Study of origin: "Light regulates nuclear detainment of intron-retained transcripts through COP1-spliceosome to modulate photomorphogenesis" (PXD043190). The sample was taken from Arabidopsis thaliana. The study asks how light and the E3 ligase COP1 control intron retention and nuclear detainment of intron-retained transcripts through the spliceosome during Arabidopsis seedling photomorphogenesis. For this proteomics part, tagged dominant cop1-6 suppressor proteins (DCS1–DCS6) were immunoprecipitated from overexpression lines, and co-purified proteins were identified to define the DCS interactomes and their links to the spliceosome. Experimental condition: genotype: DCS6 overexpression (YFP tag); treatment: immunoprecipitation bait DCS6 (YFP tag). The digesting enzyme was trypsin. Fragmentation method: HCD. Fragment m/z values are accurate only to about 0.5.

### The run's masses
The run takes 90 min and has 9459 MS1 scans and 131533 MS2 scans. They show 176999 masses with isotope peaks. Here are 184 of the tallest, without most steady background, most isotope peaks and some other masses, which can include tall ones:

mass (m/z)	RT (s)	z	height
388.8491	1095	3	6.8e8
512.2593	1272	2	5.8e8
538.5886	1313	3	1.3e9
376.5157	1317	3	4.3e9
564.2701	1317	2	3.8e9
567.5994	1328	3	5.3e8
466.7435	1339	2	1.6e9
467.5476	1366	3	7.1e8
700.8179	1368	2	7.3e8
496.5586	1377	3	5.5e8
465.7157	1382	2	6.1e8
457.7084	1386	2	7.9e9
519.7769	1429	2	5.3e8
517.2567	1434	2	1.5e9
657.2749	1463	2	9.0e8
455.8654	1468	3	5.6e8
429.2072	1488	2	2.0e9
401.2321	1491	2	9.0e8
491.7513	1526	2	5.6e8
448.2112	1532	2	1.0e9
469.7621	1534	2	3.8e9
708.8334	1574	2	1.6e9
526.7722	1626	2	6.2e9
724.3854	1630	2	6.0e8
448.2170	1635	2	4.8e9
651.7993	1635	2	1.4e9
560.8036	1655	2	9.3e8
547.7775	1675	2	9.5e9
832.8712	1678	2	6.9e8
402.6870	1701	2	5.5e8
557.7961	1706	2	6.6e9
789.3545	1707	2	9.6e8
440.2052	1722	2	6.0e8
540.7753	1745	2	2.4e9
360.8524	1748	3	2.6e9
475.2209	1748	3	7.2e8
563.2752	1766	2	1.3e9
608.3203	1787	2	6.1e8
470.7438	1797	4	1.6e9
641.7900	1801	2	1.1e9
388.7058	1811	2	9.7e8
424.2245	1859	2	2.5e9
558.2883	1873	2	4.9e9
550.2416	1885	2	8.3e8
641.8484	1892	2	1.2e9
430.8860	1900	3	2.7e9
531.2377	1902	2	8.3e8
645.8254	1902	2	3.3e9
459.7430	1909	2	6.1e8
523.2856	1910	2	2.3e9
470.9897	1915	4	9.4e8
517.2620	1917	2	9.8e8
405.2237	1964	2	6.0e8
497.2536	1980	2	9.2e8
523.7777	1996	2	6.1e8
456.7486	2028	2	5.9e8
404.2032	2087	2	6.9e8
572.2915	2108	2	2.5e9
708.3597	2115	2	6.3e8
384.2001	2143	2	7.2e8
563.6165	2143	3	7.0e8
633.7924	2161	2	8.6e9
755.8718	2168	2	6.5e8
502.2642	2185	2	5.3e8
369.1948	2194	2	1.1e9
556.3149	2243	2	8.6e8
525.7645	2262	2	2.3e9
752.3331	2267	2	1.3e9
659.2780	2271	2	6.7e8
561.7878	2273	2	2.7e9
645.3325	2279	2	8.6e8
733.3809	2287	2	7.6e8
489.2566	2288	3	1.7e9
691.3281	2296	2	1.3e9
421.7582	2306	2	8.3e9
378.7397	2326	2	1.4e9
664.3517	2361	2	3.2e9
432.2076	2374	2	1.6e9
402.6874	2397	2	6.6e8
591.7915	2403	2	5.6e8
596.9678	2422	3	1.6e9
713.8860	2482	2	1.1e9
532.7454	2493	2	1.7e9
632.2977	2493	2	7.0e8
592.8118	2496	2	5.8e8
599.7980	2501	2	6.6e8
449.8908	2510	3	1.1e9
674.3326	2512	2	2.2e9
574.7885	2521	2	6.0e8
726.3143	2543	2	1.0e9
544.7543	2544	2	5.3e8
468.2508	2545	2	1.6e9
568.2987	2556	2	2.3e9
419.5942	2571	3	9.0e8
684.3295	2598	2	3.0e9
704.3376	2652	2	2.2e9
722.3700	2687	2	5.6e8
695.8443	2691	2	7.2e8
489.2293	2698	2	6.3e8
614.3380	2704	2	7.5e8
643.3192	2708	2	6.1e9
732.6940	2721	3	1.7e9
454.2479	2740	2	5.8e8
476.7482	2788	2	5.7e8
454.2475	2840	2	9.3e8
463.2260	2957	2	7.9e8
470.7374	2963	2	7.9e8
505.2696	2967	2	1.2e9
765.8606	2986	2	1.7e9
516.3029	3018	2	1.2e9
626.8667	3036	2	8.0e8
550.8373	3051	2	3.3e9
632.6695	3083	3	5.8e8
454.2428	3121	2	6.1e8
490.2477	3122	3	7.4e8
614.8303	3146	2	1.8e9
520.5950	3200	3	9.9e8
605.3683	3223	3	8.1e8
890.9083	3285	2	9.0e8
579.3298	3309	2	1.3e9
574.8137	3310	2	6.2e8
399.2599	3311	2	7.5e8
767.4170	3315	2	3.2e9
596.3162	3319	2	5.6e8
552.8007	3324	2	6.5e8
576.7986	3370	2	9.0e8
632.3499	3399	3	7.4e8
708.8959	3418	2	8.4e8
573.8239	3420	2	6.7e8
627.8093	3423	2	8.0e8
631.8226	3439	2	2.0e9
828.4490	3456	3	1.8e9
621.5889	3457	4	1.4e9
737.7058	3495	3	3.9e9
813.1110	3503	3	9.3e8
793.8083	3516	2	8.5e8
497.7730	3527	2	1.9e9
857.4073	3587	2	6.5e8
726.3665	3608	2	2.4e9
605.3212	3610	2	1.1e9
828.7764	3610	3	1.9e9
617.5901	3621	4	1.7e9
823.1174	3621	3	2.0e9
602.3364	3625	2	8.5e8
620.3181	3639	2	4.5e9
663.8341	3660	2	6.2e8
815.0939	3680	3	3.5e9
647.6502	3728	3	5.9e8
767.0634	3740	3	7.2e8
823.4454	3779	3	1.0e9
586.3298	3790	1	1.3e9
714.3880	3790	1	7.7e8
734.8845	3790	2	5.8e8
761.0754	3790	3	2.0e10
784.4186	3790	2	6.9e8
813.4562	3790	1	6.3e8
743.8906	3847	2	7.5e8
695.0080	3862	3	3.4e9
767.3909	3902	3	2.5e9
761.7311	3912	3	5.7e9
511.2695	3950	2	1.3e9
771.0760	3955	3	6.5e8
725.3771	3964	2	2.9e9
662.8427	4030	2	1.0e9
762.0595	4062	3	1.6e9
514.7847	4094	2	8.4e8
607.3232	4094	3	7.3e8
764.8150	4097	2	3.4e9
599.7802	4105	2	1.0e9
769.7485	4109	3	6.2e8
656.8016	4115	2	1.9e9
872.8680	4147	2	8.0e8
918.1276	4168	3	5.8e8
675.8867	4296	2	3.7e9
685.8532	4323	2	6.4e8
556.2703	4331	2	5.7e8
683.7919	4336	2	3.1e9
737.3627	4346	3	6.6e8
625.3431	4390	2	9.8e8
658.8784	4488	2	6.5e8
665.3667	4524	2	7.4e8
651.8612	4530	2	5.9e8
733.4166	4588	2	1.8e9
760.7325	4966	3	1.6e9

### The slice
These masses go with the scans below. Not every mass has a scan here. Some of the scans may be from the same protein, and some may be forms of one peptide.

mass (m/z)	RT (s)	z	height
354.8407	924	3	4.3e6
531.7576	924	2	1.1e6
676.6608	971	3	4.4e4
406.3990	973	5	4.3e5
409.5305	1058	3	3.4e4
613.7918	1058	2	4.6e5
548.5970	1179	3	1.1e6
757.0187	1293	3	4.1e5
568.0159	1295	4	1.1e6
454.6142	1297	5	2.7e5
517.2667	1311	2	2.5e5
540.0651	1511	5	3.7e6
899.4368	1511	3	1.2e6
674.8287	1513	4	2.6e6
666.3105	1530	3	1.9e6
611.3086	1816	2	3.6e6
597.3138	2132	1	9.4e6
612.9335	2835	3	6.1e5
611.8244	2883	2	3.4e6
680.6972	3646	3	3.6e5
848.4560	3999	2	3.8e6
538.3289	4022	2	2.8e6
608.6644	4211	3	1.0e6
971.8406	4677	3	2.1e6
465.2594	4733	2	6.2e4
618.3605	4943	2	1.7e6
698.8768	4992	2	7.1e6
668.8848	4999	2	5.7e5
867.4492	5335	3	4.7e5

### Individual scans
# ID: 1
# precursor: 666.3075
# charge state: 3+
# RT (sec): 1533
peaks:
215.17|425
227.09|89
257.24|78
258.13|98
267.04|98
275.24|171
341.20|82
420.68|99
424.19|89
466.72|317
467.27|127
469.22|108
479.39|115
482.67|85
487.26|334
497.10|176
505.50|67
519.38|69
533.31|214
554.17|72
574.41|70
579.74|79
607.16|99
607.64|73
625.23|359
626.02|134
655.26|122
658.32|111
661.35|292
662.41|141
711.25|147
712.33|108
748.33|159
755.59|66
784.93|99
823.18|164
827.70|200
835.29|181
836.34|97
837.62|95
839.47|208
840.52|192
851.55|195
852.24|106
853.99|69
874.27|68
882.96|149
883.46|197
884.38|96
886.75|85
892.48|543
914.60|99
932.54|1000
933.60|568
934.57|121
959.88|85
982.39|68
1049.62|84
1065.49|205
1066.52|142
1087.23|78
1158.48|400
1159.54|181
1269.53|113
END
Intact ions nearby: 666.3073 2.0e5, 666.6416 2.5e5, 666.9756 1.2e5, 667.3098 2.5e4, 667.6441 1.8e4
Best candidate: TLETEHQPEPSSSSPDQK
Confidence: 99%
Fragment annotation:
m/z 215.17: b2
m/z 257.24: y2-H2O
m/z 258.13: y2-NH3
m/z 275.24: y2
m/z 466.72: y9 2+
m/z 469.22: y4-H2O or b8 2+
m/z 487.26: y4
m/z 533.31: b9 2+
m/z 579.74: y11 2+
m/z 625.23: b11 2+
m/z 661.35: y6
m/z 662.41: y6 M+1
m/z 711.25: b6
m/z 748.33: y7
m/z 827.70: y15 2+
m/z 835.29: y8
m/z 836.34: y8 M+1
m/z 839.47: b7
m/z 932.54: y9
m/z 933.60: y9 M+1
m/z 1065.49: b9
m/z 1066.52: b9 M+1
m/z 1158.48: y11
m/z 1159.54: y11 M+1

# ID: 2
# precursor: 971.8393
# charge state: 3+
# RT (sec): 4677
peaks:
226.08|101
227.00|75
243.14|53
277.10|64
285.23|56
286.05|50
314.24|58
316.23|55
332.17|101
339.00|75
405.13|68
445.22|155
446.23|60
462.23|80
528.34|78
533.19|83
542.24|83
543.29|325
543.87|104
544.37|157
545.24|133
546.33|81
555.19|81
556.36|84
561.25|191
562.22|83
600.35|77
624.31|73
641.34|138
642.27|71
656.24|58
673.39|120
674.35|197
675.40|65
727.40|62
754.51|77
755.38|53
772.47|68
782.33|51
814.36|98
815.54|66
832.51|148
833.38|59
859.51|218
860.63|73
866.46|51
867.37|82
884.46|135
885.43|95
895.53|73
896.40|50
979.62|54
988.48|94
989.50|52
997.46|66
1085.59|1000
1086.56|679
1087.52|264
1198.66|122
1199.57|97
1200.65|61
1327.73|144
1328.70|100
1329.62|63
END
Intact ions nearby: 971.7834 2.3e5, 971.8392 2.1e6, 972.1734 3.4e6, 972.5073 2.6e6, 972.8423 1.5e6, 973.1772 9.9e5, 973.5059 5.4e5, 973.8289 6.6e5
Best candidate: FEQGVIGTPQLTDSIEIPESVEVLGQK
Confidence: 99%
Fragment annotation:
m/z 277.10: b2
m/z 314.24: y3-H2O
m/z 332.17: y3
m/z 405.13: b3
m/z 445.22: y4 or b4-NH3
m/z 462.23: b4
m/z 543.29: b5-H2O or y10 2+
m/z 544.37: y5
m/z 561.25: b5
m/z 562.22: b5 M+1
m/z 673.39: y6
m/z 674.35: b6
m/z 675.40: b6 M+1
m/z 754.51: y7-H2O
m/z 772.47: y7
m/z 814.36: b8-H2O
m/z 815.54: b8-H2O M+1
m/z 832.51: b8
m/z 833.38: b8 M+1
m/z 859.51: y8
m/z 860.63: y8 M+1
m/z 988.48: y9
m/z 989.50: y9 M+1
m/z 1085.59: y10
m/z 1086.56: y10 M+1
m/z 1198.66: y11
m/z 1199.57: y11 M+1
m/z 1327.73: y12
m/z 1328.70: y12 M+1

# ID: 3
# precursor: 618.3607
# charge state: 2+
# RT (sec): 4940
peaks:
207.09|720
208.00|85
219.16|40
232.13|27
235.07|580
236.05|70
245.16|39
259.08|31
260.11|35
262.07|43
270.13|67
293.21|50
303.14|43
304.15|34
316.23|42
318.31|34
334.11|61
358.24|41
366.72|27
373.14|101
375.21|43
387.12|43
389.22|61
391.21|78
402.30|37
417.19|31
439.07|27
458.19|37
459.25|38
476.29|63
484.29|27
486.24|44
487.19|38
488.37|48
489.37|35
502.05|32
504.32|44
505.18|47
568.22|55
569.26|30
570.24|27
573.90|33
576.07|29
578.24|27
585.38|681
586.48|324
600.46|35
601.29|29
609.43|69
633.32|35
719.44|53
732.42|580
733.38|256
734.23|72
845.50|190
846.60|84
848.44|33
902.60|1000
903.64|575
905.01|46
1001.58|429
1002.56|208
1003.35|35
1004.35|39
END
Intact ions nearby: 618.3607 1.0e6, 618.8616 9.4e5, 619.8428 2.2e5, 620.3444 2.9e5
Best candidate: SFVGLFPLLSR
Confidence: 99%
Fragment annotation:
m/z 207.09: a2
m/z 235.07: b2
m/z 245.16: y2-NH3
m/z 262.07: y2
m/z 293.21: y5 2+
m/z 316.23: b3-H2O
m/z 334.11: b3
m/z 366.72: y6 2+
m/z 373.14: b4-H2O
m/z 375.21: y3
m/z 391.21: b4
m/z 476.29: a5
m/z 486.24: b5-H2O
m/z 488.37: y4
m/z 504.32: b5
m/z 585.38: y5
m/z 586.48: y5 M+1
m/z 633.32: b6-H2O
m/z 732.42: y6
m/z 733.38: y6 M+1
m/z 845.50: y7
m/z 846.60: y7 M+1
m/z 902.60: y8
m/z 903.64: y8 M+1
m/z 1001.58: y9
m/z 1002.56: y9 M+1

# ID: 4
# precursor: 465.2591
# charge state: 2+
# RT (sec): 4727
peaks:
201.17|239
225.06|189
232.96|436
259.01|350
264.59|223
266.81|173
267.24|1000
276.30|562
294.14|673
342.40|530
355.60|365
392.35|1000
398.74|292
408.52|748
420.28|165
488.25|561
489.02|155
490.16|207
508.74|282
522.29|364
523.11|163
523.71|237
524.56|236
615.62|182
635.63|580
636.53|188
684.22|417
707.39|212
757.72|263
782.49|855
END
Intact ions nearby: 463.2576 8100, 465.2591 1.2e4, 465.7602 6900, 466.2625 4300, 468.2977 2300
Best candidate: FFLDLFK
Confidence: 98%
Fragment annotation:
m/z 267.24: a2
m/z 276.30: y2-H2O
m/z 294.14: y2
m/z 408.52: b3
m/z 522.29: y4
m/z 523.11: y4 M+1
m/z 635.63: y5
m/z 782.49: y6

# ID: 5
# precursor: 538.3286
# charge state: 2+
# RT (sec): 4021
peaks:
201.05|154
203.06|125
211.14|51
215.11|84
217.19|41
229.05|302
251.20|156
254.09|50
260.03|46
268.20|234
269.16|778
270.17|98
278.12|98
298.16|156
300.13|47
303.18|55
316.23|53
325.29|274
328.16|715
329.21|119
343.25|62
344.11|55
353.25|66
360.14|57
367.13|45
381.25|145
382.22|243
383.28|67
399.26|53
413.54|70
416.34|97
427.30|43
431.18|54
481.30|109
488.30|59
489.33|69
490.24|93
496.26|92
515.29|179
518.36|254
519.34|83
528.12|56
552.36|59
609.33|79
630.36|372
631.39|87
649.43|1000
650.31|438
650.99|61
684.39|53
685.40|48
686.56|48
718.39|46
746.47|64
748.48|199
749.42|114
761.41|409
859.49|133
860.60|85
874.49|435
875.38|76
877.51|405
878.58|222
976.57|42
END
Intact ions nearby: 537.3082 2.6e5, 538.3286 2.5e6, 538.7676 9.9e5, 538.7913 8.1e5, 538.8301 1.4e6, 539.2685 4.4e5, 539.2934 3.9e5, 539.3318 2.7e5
Best candidate: VVEVPAVIHL
Confidence: 99%
Fragment annotation:
m/z 251.20: y2-H2O
m/z 269.16: y2
m/z 300.13: a3
m/z 325.29: y6 2+
m/z 328.16: b3
m/z 382.22: y3
m/z 383.28: y3 M+1
m/z 399.26: a4
m/z 427.30: b4
m/z 481.30: y4
m/z 496.26: a5
m/z 552.36: y5
m/z 649.43: y6
m/z 650.31: y6 M+1
m/z 748.48: y7
m/z 749.42: y7 M+1
m/z 859.49: y8-H2O
m/z 860.60: y8-H2O M+1
m/z 877.51: y8
m/z 878.58: y8 M+1
m/z 976.57: y9

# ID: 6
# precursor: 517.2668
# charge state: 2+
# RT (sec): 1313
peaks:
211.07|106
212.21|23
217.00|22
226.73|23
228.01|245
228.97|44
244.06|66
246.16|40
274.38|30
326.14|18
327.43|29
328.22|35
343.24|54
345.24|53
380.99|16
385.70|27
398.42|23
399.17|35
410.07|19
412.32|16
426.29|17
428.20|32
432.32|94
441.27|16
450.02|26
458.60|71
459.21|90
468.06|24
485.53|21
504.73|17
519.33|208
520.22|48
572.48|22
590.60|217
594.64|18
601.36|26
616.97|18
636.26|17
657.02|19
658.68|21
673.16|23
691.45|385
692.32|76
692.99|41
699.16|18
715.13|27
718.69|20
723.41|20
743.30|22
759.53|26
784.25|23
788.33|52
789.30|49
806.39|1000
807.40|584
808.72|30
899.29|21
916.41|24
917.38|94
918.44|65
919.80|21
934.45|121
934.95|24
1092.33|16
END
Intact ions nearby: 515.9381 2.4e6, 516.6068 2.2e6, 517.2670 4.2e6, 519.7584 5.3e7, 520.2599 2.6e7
Best candidate: VQDTASSVAR
Confidence: 99%
Fragment annotation:
m/z 211.07: b2-NH3
m/z 228.01: b2
m/z 246.16: y2
m/z 328.22: y3-NH3
m/z 343.24: b3
m/z 345.24: y3
m/z 432.32: y4
m/z 459.21: y9-H2O 2+ or y9-NH3 2+
m/z 519.33: y5
m/z 520.22: y5 M+1
m/z 572.48: y6-H2O
m/z 590.60: y6
m/z 691.45: y7
m/z 692.32: y7 M+1
m/z 806.39: y8
m/z 807.40: y8 M+1
m/z 916.41: y9-H2O
m/z 917.38: y9-NH3
m/z 918.44: y9-NH3 M+1
m/z 934.45: y9

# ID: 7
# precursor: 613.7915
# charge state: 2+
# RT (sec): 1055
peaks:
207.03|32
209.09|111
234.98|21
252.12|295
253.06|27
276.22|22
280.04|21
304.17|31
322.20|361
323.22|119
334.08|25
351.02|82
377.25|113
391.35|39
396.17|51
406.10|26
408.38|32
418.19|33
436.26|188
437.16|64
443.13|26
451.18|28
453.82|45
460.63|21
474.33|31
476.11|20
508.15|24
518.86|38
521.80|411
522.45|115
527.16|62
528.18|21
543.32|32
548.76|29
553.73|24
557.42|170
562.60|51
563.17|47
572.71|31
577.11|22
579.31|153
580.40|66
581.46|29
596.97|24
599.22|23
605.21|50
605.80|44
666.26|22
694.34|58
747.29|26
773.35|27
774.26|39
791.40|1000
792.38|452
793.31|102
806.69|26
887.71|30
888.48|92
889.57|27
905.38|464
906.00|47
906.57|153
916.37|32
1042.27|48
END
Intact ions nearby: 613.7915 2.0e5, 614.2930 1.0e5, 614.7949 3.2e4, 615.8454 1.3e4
Best candidate: IAHNPDSDTTR
Confidence: 99%
Fragment annotation:
m/z 276.22: y2
m/z 304.17: b3-H2O
m/z 322.20: b3
m/z 377.25: y3
m/z 396.17: y7 2+
m/z 418.19: b4-H2O
m/z 436.26: b4
m/z 437.16: b4 M+1
m/z 474.33: y4-H2O
m/z 521.80: y9 2+
m/z 557.42: y10 2+
m/z 579.31: y5
m/z 580.40: y5 M+1
m/z 694.34: y6
m/z 773.35: y7-H2O
m/z 791.40: y7
m/z 792.38: y7 M+1
m/z 888.48: y8-NH3
m/z 889.57: y8-NH3 M+1
m/z 905.38: y8

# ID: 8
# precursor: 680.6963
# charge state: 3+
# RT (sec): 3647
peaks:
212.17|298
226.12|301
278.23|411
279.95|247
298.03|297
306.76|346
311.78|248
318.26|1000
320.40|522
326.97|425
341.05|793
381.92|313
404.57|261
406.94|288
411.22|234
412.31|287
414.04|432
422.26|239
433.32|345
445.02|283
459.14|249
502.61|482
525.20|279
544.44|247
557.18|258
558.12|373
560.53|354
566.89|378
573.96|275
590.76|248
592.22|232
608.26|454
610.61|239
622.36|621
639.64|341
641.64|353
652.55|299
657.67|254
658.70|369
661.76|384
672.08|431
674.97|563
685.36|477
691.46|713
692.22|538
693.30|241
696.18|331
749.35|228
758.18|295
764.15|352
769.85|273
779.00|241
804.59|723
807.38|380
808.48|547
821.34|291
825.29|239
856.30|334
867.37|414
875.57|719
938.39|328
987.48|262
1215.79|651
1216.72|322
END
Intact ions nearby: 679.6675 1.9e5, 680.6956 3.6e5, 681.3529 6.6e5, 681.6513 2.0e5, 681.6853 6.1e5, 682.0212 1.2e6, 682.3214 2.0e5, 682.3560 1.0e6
Best candidate: ESKNPTPAPNEALFLLNGK
Confidence: 99%
Fragment annotation:
m/z 318.26: y3
m/z 459.14: b4
m/z 544.44: y5
m/z 608.26: y11 2+
m/z 674.97: prec-H2O 3+
m/z 691.46: y6
m/z 749.35: b14 2+
m/z 804.59: y7
m/z 808.48: b8-NH3
m/z 875.57: y8
m/z 1215.79: y11
m/z 1216.72: y11 M+1

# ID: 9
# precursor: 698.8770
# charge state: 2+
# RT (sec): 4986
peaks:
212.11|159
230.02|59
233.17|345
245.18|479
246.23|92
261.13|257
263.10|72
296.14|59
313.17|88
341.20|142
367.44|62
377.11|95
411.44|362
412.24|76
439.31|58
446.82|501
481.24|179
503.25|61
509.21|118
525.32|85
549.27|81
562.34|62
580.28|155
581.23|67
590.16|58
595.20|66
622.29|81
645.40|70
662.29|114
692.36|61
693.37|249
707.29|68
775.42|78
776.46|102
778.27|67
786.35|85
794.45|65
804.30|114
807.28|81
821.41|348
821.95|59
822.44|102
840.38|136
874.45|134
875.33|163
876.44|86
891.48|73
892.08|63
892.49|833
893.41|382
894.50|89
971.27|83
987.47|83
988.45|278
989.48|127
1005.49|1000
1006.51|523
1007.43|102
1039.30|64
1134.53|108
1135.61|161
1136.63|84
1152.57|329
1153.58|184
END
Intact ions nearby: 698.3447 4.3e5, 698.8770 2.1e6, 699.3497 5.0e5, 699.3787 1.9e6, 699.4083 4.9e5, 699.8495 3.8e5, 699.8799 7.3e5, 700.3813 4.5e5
Best candidate: NPTPAPNEALFLL
Confidence: 99%
Fragment annotation:
m/z 212.11: b2
m/z 245.18: y2
m/z 296.14: b3-NH3
m/z 313.17: b3
m/z 481.24: b5
m/z 692.36: b7
m/z 804.30: b8-NH3
m/z 821.41: b8
m/z 874.45: b9-H2O
m/z 875.33: b9-NH3
m/z 876.44: b9-NH3 M+1
m/z 892.49: b9
m/z 893.41: b9 M+1
m/z 987.47: y9 or b10-H2O
m/z 988.45: b10-NH3
m/z 989.48: b10-NH3 M+1
m/z 1005.49: b10
m/z 1006.51: b10 M+1
m/z 1134.53: b11-H2O
m/z 1135.61: b11-NH3
m/z 1136.63: b11-NH3 M+1
m/z 1152.57: b11
m/z 1153.58: b11 M+1

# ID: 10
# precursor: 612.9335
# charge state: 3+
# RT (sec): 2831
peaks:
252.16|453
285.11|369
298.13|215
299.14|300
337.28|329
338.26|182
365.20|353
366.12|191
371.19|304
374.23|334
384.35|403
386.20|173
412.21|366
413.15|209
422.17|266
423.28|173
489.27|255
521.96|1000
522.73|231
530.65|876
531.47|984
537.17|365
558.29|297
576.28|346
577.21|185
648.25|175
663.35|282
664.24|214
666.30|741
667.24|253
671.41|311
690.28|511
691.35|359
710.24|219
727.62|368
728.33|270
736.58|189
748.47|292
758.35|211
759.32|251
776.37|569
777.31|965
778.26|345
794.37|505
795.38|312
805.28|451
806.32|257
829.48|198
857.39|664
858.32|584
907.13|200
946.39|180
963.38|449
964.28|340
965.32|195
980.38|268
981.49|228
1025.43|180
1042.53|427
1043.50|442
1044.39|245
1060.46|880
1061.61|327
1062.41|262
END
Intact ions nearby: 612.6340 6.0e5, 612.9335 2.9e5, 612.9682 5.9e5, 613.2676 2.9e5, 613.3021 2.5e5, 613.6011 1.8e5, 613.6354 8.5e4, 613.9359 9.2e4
Best candidate: FHTGDIGEWQEDGSMK
Confidence: 99%
Fragment annotation:
m/z 285.11: b2
m/z 365.20: y3
m/z 386.20: b3
m/z 422.17: y4
m/z 537.17: y5
m/z 558.29: b5
m/z 648.25: y6-H2O
m/z 666.30: y6
m/z 667.24: y6 M+1
m/z 671.41: b6
m/z 710.24: b7-H2O
m/z 728.33: b7
m/z 777.31: y14 2+ or y7-NH3
m/z 794.37: y7
m/z 795.38: y7 M+1
m/z 857.39: b8
m/z 980.38: y8
m/z 1025.43: b9-H2O
m/z 1043.50: b9
m/z 1044.39: b9 M+1

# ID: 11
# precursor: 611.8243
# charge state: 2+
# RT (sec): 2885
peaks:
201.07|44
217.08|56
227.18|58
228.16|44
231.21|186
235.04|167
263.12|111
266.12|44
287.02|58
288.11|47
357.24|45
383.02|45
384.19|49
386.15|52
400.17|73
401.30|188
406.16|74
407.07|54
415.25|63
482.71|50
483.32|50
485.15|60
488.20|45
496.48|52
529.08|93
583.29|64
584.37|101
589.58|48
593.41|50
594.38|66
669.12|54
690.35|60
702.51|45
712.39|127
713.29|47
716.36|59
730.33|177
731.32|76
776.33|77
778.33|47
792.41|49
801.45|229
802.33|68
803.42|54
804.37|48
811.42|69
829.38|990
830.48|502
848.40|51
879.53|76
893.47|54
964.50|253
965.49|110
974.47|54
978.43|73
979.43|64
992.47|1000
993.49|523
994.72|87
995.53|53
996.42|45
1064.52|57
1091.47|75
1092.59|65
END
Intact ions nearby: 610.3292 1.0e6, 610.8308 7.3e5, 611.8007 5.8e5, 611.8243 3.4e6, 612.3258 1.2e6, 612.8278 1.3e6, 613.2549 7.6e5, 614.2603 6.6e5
Best candidate: ISRGDGGSVYVL
Confidence: 99%
Fragment annotation:
m/z 201.07: b2
m/z 231.21: y2
m/z 357.24: b3
m/z 386.15: a4
m/z 529.08: b5
m/z 712.39: b8-H2O
m/z 730.33: b8
m/z 731.32: b8 M+1
m/z 801.45: a9
m/z 811.42: b9-H2O
m/z 829.38: b9
m/z 830.48: b9 M+1
m/z 848.40: y9-H2O
m/z 964.50: a10
m/z 974.47: b10-H2O
m/z 992.47: b10
m/z 993.49: b10 M+1

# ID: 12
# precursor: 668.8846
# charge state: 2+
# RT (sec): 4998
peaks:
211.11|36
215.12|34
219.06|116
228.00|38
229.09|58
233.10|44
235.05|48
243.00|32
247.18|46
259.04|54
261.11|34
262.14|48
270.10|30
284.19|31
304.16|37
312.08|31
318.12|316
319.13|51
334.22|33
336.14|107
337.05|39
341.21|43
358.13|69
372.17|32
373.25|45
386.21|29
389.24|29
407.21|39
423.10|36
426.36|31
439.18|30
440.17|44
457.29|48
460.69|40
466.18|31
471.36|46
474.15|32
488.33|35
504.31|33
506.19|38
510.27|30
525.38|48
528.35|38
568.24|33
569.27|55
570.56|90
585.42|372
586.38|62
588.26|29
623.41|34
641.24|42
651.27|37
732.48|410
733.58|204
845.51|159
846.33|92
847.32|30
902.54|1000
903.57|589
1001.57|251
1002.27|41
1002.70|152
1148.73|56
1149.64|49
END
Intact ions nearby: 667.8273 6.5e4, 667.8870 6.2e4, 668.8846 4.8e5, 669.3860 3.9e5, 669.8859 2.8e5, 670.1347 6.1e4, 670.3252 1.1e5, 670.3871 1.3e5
Relative to scan 3, this peptide measures about 101.05 Da heavier. The peaks in common include that scan's y2, y4, y5, y6, y7, y8 and y9. Moved by the same mass: that scan's b2 to 336.14 (b3 here).
Best candidate: TSFVGLFPLLSR
Confidence: 99%
Fragment annotation:
m/z 262.14: y2
m/z 318.12: b3-H2O
m/z 336.14: b3
m/z 407.21: a4
m/z 471.36: y4-NH3
m/z 474.15: b5-H2O
m/z 488.33: y4
m/z 585.42: y5
m/z 586.38: y5 M+1
m/z 732.48: y6
m/z 733.58: y6 M+1
m/z 845.51: y7
m/z 846.33: y7 M+1
m/z 902.54: y8
m/z 903.57: y8 M+1
m/z 1001.57: y9
m/z 1148.73: y10
m/z 1149.64: y10 M+1

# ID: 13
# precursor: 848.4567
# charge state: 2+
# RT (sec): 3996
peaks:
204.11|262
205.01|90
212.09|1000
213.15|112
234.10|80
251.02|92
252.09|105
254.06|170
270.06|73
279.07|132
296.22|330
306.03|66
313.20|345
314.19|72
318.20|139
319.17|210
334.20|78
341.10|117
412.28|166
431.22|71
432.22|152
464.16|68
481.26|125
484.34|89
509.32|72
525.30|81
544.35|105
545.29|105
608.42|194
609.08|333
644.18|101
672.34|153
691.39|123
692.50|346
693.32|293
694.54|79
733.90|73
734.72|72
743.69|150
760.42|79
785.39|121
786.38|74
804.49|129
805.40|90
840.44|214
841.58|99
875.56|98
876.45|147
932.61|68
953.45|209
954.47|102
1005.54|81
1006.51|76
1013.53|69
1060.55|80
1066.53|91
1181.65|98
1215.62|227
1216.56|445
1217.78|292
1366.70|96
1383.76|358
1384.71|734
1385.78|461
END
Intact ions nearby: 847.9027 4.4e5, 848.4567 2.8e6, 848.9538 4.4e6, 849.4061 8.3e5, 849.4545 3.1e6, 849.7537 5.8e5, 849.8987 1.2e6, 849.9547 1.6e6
Compared with scan 9, the neutral mass is about 299.16 Da heavier. The peaks in common include scan 9's b2, b3, b5 and b10. Shifted by that mass: scan 9's y2 to 544.35 (y5 here).
Best candidate: NPTPAPNEALFLLNGK
Confidence: 99%
Fragment annotation:
m/z 204.11: y2
m/z 212.09: b2
m/z 296.22: b3-NH3
m/z 313.20: b3
m/z 318.20: y3
m/z 431.22: y4
m/z 464.16: b5-NH3
m/z 481.26: b5
m/z 544.35: y5
m/z 608.42: y11 2+
m/z 691.39: y6
m/z 692.50: y13 2+
m/z 733.90: y14-H2O 2+
m/z 804.49: y7
m/z 875.56: y8
m/z 1005.54: b10
m/z 1215.62: y11
m/z 1366.70: y13-NH3
m/z 1383.76: y13

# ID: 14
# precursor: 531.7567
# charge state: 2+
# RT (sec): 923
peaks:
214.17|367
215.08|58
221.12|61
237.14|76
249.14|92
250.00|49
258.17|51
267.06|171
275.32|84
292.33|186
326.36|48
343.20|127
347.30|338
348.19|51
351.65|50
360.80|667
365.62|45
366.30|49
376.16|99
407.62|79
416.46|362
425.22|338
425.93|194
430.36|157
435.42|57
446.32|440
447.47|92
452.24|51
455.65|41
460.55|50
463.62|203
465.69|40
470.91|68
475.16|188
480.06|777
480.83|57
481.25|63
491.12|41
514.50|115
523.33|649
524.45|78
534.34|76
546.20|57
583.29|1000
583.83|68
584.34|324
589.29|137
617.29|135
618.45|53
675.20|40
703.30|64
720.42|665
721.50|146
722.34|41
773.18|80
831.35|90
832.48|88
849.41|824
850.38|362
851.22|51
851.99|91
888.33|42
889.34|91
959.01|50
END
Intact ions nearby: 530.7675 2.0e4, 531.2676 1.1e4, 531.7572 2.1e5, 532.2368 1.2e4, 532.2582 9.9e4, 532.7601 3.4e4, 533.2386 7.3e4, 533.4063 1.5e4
Best candidate: NVEHHVGDR
Confidence: 99%
Fragment annotation:
m/z 214.17: b2
m/z 292.33: y5 2+
m/z 343.20: b3
m/z 347.30: y3
m/z 360.80: y6 2+
m/z 425.22: y7 2+
m/z 446.32: y4
m/z 447.47: y4 M+1
m/z 452.24: a4
m/z 583.29: y5
m/z 589.29: a5
m/z 617.29: b5
m/z 618.45: b5 M+1
m/z 703.30: y6-NH3
m/z 720.42: y6
m/z 721.50: y6 M+1
m/z 831.35: y7-H2O
m/z 849.41: y7
m/z 850.38: y7 M+1
m/z 888.33: b8

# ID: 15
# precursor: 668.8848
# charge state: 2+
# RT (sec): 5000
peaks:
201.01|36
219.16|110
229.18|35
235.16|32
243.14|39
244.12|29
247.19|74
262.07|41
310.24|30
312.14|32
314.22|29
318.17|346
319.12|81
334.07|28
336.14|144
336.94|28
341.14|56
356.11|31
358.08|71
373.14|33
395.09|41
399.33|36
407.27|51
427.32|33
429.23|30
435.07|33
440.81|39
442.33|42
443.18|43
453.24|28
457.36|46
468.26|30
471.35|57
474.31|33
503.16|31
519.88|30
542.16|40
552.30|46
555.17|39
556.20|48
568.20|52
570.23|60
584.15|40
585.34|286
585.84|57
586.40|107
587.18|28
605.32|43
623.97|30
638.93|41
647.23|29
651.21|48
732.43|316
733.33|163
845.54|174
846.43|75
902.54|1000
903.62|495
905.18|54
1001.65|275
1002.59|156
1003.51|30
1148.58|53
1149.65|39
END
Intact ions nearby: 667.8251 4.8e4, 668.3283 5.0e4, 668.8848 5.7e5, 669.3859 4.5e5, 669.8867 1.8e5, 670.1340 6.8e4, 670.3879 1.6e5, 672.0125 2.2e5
The same precursor as scan 12 and at about the same time. The peaks in common include that scan's b3, y2, y5, y6, y7, y8, y9 and y10.
Best candidate: TSFVGLFPLLSR
Confidence: 99%
Fragment annotation:
m/z 262.07: y2
m/z 318.17: b3-H2O
m/z 336.14: b3
m/z 407.27: a4
m/z 471.35: y4-NH3
m/z 474.31: b5-H2O
m/z 585.34: y5
m/z 605.32: b6
m/z 732.43: y6
m/z 733.33: y6 M+1
m/z 845.54: y7
m/z 846.43: y7 M+1
m/z 902.54: y8
m/z 903.62: y8 M+1
m/z 1001.65: y9
m/z 1002.59: y9 M+1
m/z 1148.58: y10
m/z 1149.65: y10 M+1

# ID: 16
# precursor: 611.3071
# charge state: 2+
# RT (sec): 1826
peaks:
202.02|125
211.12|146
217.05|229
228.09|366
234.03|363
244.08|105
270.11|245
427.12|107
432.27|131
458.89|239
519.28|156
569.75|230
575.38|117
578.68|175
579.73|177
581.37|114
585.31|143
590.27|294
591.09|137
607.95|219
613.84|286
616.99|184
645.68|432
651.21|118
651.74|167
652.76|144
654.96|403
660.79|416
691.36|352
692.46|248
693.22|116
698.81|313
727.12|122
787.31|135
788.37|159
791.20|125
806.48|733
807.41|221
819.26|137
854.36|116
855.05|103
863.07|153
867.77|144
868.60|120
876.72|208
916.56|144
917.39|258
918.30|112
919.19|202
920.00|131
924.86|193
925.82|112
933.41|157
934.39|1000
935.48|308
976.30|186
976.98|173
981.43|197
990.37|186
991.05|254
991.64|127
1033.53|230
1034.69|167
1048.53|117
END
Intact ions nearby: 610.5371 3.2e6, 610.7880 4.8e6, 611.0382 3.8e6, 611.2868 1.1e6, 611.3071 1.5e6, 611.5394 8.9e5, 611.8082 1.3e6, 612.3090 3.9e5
Relative to scan 6, the neutral mass is about 188.08 Da heavier. Shared peaks include scan 6's y4, y5, y6, y7, y8 and y9.
Best candidate: TSVQDTASSVAR
Confidence: 99%
Fragment annotation:
m/z 228.09: y2-H2O
m/z 270.11: b3-H2O
m/z 432.27: y4
m/z 519.28: y5
m/z 590.27: y6
m/z 591.09: y6 M+1
m/z 691.36: y7
m/z 788.37: y8-H2O
m/z 806.48: y8
m/z 807.41: y8 M+1
m/z 917.39: y9-NH3
m/z 918.30: y9-NH3 M+1
m/z 934.39: y9
m/z 935.48: y9 M+1
m/z 1033.53: y10
m/z 1034.69: y10 M+1

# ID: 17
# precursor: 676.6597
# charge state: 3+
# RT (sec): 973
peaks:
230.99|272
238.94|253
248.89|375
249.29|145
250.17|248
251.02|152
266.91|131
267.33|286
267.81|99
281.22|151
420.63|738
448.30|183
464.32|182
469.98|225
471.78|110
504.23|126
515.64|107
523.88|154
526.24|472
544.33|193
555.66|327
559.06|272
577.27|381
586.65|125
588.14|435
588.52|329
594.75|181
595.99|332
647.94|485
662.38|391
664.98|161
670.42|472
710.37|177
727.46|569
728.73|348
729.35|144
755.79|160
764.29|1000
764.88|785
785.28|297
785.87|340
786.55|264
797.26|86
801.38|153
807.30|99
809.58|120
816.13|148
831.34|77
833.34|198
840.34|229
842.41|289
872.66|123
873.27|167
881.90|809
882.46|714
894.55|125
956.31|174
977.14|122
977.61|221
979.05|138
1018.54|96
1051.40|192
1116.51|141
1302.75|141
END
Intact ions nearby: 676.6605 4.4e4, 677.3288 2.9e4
Best candidate: EHPHGGGNHQHIGHASTVR
Confidence: 99%
Fragment annotation:
m/z 267.33: b2 or y5 2+
m/z 526.24: b10 2+
m/z 555.66: y16 3+
m/z 588.14: y17 3+
m/z 594.75: b11 2+
m/z 670.42: y6
m/z 710.37: y7-NH3
m/z 727.46: y7
m/z 764.29: y15 2+
m/z 786.55: b8
m/z 833.34: y16 2+
m/z 840.34: y8
m/z 872.66: y17-H2O 2+
m/z 881.90: y17 2+
m/z 977.61: y9
m/z 1051.40: b10

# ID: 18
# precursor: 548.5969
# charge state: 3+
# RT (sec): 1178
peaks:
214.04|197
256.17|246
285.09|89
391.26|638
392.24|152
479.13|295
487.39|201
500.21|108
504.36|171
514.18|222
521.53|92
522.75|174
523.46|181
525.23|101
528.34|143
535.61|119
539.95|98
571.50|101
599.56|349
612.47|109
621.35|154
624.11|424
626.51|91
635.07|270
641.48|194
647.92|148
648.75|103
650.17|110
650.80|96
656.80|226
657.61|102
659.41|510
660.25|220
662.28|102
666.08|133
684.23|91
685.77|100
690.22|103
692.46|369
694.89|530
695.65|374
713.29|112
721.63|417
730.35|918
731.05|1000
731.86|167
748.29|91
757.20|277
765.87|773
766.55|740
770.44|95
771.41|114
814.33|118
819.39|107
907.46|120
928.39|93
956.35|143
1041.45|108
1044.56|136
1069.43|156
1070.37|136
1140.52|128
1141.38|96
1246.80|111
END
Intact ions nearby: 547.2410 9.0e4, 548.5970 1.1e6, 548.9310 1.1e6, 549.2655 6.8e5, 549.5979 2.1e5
Best candidate: IAAAASDHHEHIKDE
Confidence: 99%
Fragment annotation:
m/z 256.17: b3
m/z 391.26: y3
m/z 392.24: y3 M+1
m/z 487.39: y4-NH3 or y13 3+
m/z 504.36: y4
m/z 522.75: y8 2+
m/z 624.11: y10 2+
m/z 641.48: y5
m/z 659.41: y11 2+
m/z 694.89: y12 2+
m/z 721.63: y13-H2O 2+
m/z 730.35: y13 2+
m/z 765.87: y14 2+
m/z 770.44: y6
m/z 907.46: y7
m/z 1044.56: y8
m/z 1140.52: b11
m/z 1141.38: b11 M+1
m/z 1246.80: y10

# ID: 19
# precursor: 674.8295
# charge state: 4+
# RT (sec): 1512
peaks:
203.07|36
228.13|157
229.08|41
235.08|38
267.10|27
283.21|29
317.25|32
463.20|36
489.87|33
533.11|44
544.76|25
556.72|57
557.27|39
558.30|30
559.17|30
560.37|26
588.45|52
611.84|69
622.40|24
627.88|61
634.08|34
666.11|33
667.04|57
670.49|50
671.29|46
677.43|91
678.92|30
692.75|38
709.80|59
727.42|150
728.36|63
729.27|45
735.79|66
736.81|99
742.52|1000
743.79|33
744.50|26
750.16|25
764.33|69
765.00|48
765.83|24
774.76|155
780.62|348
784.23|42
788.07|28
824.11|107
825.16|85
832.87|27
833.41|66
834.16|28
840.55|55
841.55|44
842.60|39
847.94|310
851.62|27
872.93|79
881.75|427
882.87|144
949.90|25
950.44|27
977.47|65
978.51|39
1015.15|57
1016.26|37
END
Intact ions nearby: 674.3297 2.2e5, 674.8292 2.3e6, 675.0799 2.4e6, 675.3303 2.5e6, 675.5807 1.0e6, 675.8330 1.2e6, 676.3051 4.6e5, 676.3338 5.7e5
Against scan 17, the neutral mass is about 668.33 Da heavier. Recurring here: that scan's y7, y8, y9 and y17 2+.
Best candidate: GVAMNPVEHPHGGGNHQHIGHASTVR
Confidence: 99%
Fragment annotation:
m/z 228.13: b3
m/z 727.42: y7
m/z 728.36: y7 M+1
m/z 742.52: y21 3+
m/z 774.76: b23 3+ or y22-NH3 3+
m/z 824.11: y16-H2O 2+ or y23 3+
m/z 840.55: y8
m/z 881.75: y17 2+
m/z 977.47: y9
m/z 978.51: y9 M+1

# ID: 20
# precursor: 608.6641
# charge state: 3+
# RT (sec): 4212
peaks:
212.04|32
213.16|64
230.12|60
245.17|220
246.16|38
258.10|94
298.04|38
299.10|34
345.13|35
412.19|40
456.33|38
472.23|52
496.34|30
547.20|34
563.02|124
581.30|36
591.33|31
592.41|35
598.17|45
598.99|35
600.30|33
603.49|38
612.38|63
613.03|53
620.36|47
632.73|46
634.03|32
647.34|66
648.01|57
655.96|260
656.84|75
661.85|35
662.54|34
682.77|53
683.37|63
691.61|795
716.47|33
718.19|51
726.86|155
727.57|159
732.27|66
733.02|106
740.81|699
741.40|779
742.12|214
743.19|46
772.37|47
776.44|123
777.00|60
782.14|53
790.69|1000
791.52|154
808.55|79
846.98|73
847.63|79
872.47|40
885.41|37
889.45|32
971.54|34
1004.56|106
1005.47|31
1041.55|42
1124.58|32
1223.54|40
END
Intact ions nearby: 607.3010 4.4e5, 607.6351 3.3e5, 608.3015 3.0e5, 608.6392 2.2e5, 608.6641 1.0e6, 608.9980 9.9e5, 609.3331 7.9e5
Best candidate: WAVDHYIRPGDAVVLL
Confidence: 50%
Could also be: WAVDHYIRPGDAVVIL (50%)
The sequence fits with Ile and with Leu.
Fragment annotation (top candidate):
m/z 230.12: a2
m/z 245.17: y2
m/z 258.10: b2
m/z 472.23: b4
m/z 496.34: y5-H2O
m/z 591.33: b5-H2O
m/z 655.96: b11 2+
m/z 691.61: b12 2+
m/z 740.81: b13 2+
m/z 772.37: b6
m/z 790.69: b14 2+
m/z 846.98: b15 2+
m/z 885.41: b7
m/z 1041.55: b8

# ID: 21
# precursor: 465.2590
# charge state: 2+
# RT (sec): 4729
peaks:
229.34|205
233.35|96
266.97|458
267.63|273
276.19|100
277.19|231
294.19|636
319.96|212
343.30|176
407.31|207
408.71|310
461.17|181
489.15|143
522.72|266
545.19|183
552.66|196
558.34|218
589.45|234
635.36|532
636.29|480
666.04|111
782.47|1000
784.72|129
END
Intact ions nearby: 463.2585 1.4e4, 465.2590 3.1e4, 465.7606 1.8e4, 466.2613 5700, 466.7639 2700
The same precursor as scan 4 and at about the same time. The peaks in common include that scan's y2, y5 and y6.
Best candidate: FFLDLFK
Confidence: 95%
Fragment annotation:
m/z 276.19: y2-H2O
m/z 277.19: b2-H2O or y2-NH3
m/z 294.19: y2
m/z 407.31: y3
m/z 635.36: y5
m/z 782.47: y6

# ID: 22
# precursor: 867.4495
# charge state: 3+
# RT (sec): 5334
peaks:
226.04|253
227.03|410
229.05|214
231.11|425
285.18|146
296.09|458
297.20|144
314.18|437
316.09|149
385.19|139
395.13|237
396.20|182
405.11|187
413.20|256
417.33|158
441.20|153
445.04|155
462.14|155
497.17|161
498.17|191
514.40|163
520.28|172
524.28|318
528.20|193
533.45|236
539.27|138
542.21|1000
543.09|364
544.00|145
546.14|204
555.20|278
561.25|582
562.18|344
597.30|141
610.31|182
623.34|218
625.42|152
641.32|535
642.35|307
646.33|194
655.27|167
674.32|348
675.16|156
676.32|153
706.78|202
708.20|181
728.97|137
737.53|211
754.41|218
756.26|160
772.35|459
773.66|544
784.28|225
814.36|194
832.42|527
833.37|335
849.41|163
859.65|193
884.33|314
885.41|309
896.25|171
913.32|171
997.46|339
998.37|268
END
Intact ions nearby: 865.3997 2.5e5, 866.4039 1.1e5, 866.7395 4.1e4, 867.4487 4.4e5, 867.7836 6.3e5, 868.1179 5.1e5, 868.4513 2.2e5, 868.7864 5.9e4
Against scan 2, the neutral mass is about 313.17 Da lighter. Recurring here: that scan's b3, b4, b5, b6 and b8. Moved by the same mass: scan 2's y5 to 231.11 (y2 here), y8 to 546.14 (y5 here), y10 to 772.35 (y7 here).
Best candidate: FEQGVIGTPQLTDSIEIPESVEVL
Confidence: 90%
Fragment annotation:
m/z 231.11: y2
m/z 405.11: b3
m/z 441.20: y4-H2O
m/z 462.14: b4
m/z 546.14: y5
m/z 561.25: b5
m/z 646.33: a6
m/z 674.32: b6
m/z 675.16: b6 M+1
m/z 737.53: b14 2+
m/z 772.35: y7
m/z 814.36: b8-H2O
m/z 832.42: b8
m/z 833.37: b8 M+1
m/z 849.41: b16-H2O 2+

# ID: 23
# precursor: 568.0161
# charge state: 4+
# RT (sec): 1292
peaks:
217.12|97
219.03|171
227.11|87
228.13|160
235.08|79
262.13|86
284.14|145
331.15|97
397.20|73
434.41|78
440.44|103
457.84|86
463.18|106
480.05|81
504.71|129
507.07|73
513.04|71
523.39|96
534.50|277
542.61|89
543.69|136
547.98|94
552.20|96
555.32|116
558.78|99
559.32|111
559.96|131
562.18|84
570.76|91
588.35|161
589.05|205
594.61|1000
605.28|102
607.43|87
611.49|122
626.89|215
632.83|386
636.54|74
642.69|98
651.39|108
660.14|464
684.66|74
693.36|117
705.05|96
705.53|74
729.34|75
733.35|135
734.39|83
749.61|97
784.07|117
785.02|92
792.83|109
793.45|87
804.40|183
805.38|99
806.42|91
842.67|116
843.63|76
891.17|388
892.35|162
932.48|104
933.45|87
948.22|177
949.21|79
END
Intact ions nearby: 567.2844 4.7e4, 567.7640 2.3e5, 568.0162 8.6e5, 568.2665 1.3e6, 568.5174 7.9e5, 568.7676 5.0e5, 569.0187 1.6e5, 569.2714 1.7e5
Best candidate: GVAM(ox)NPVEHPHGGGNHQHIGHA
Confidence: 99%
Fragment annotation:
m/z 227.11: y2
m/z 228.13: b3
m/z 284.14: y3
m/z 397.20: y4
m/z 594.61: y17 3+
m/z 611.49: y12 2+
m/z 660.14: y13 2+
m/z 792.83: y15 2+
m/z 804.40: b16 2+
m/z 842.67: y16 2+
m/z 891.17: y17 2+
m/z 948.22: y18 2+

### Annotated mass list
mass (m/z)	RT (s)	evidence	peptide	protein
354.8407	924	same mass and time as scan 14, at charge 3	NVEHHVGDR	RPL8A (or a close relative)
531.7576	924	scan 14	NVEHHVGDR	RPL8A (or a close relative)
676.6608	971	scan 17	EHPHGGGNHQHIGHASTVR	RPL8A (or a close relative)
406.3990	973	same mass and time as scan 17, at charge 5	EHPHGGGNHQHIGHASTVR	RPL8A (or a close relative)
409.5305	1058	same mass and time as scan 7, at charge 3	IAHNPDSDTTR	RPL8A
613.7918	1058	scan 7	IAHNPDSDTTR	RPL8A
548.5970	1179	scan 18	IAAAASDHHEHIKDE	PHOS34
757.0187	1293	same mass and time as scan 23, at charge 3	GVAM(ox)NPVEHPHGGGNHQHIGHA	RPL8A (or a close relative)
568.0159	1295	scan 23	GVAM(ox)NPVEHPHGGGNHQHIGHA	RPL8A (or a close relative)
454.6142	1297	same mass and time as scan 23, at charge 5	GVAM(ox)NPVEHPHGGGNHQHIGHA	RPL8A (or a close relative)
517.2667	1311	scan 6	VQDTASSVAR	PAP1 (or a close relative)
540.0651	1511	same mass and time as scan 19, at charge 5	GVAMNPVEHPHGGGNHQHIGHASTVR	RPL8A (or a close relative)
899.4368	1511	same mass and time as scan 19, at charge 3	GVAMNPVEHPHGGGNHQHIGHASTVR	RPL8A (or a close relative)
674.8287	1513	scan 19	GVAMNPVEHPHGGGNHQHIGHASTVR	RPL8A (or a close relative)
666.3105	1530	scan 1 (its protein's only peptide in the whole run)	TLETEHQPEPSSSSPDQK	At5g13200 (rests on one peptide)
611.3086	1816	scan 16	TSVQDTASSVAR	PAP1 (or a close relative)
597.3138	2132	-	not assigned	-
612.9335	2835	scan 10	FHTGDIGEWQEDGSMK	LACS2
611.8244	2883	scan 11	ISRGDGGSVYVL	PAP1
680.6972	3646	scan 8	ESKNPTPAPNEALFLLNGK	PAP1
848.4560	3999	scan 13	NPTPAPNEALFLLNGK	PAP1
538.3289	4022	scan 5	VVEVPAVIHL	Trafficking protein particle complex subunit 13 (A0A654F2Y3)
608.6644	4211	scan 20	WAVDHYIRPGDAVVLL (I or L uncertain)	PHOS34 (or a close relative)
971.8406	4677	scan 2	FEQGVIGTPQLTDSIEIPESVEVLGQK	PAP1
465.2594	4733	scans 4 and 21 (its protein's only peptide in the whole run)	FFLDLFK	NPR4 (rests on one peptide)
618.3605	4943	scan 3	SFVGLFPLLSR	PAP1
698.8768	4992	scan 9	NPTPAPNEALFLL	PAP1
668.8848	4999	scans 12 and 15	TSFVGLFPLLSR	PAP1
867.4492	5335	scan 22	FEQGVIGTPQLTDSIEIPESVEVL	PAP1

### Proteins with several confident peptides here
- Scans 2, 3, 6, 8, 9, 11, 12, 13, 15, 16 and 22: 10 peptides of Probable plastid-lipid-associated protein 1, chloroplastic (PAP1, O81439). These scans cover residues 127-145, 151-162, 217-243, 254-265 and 297-308 of its 318 residues. 2 of the peptides could also come from a close relative.
- Scans 7, 14, 17, 19 and 23: 5 peptides of Large ribosomal subunit protein uL2z (RPL8A, P46286). These scans cover residues 115-123, 137-147 and 201-226 of its 258 residues. 4 of the peptides could also come from a close relative.
- Scans 18 and 20: 2 peptides of Universal stress protein PHOS34 (PHOS34, Q8L4N1). These scans cover residues 63-78 and 246-260 of its 260 residues. 1 of the peptides could also come from a close relative.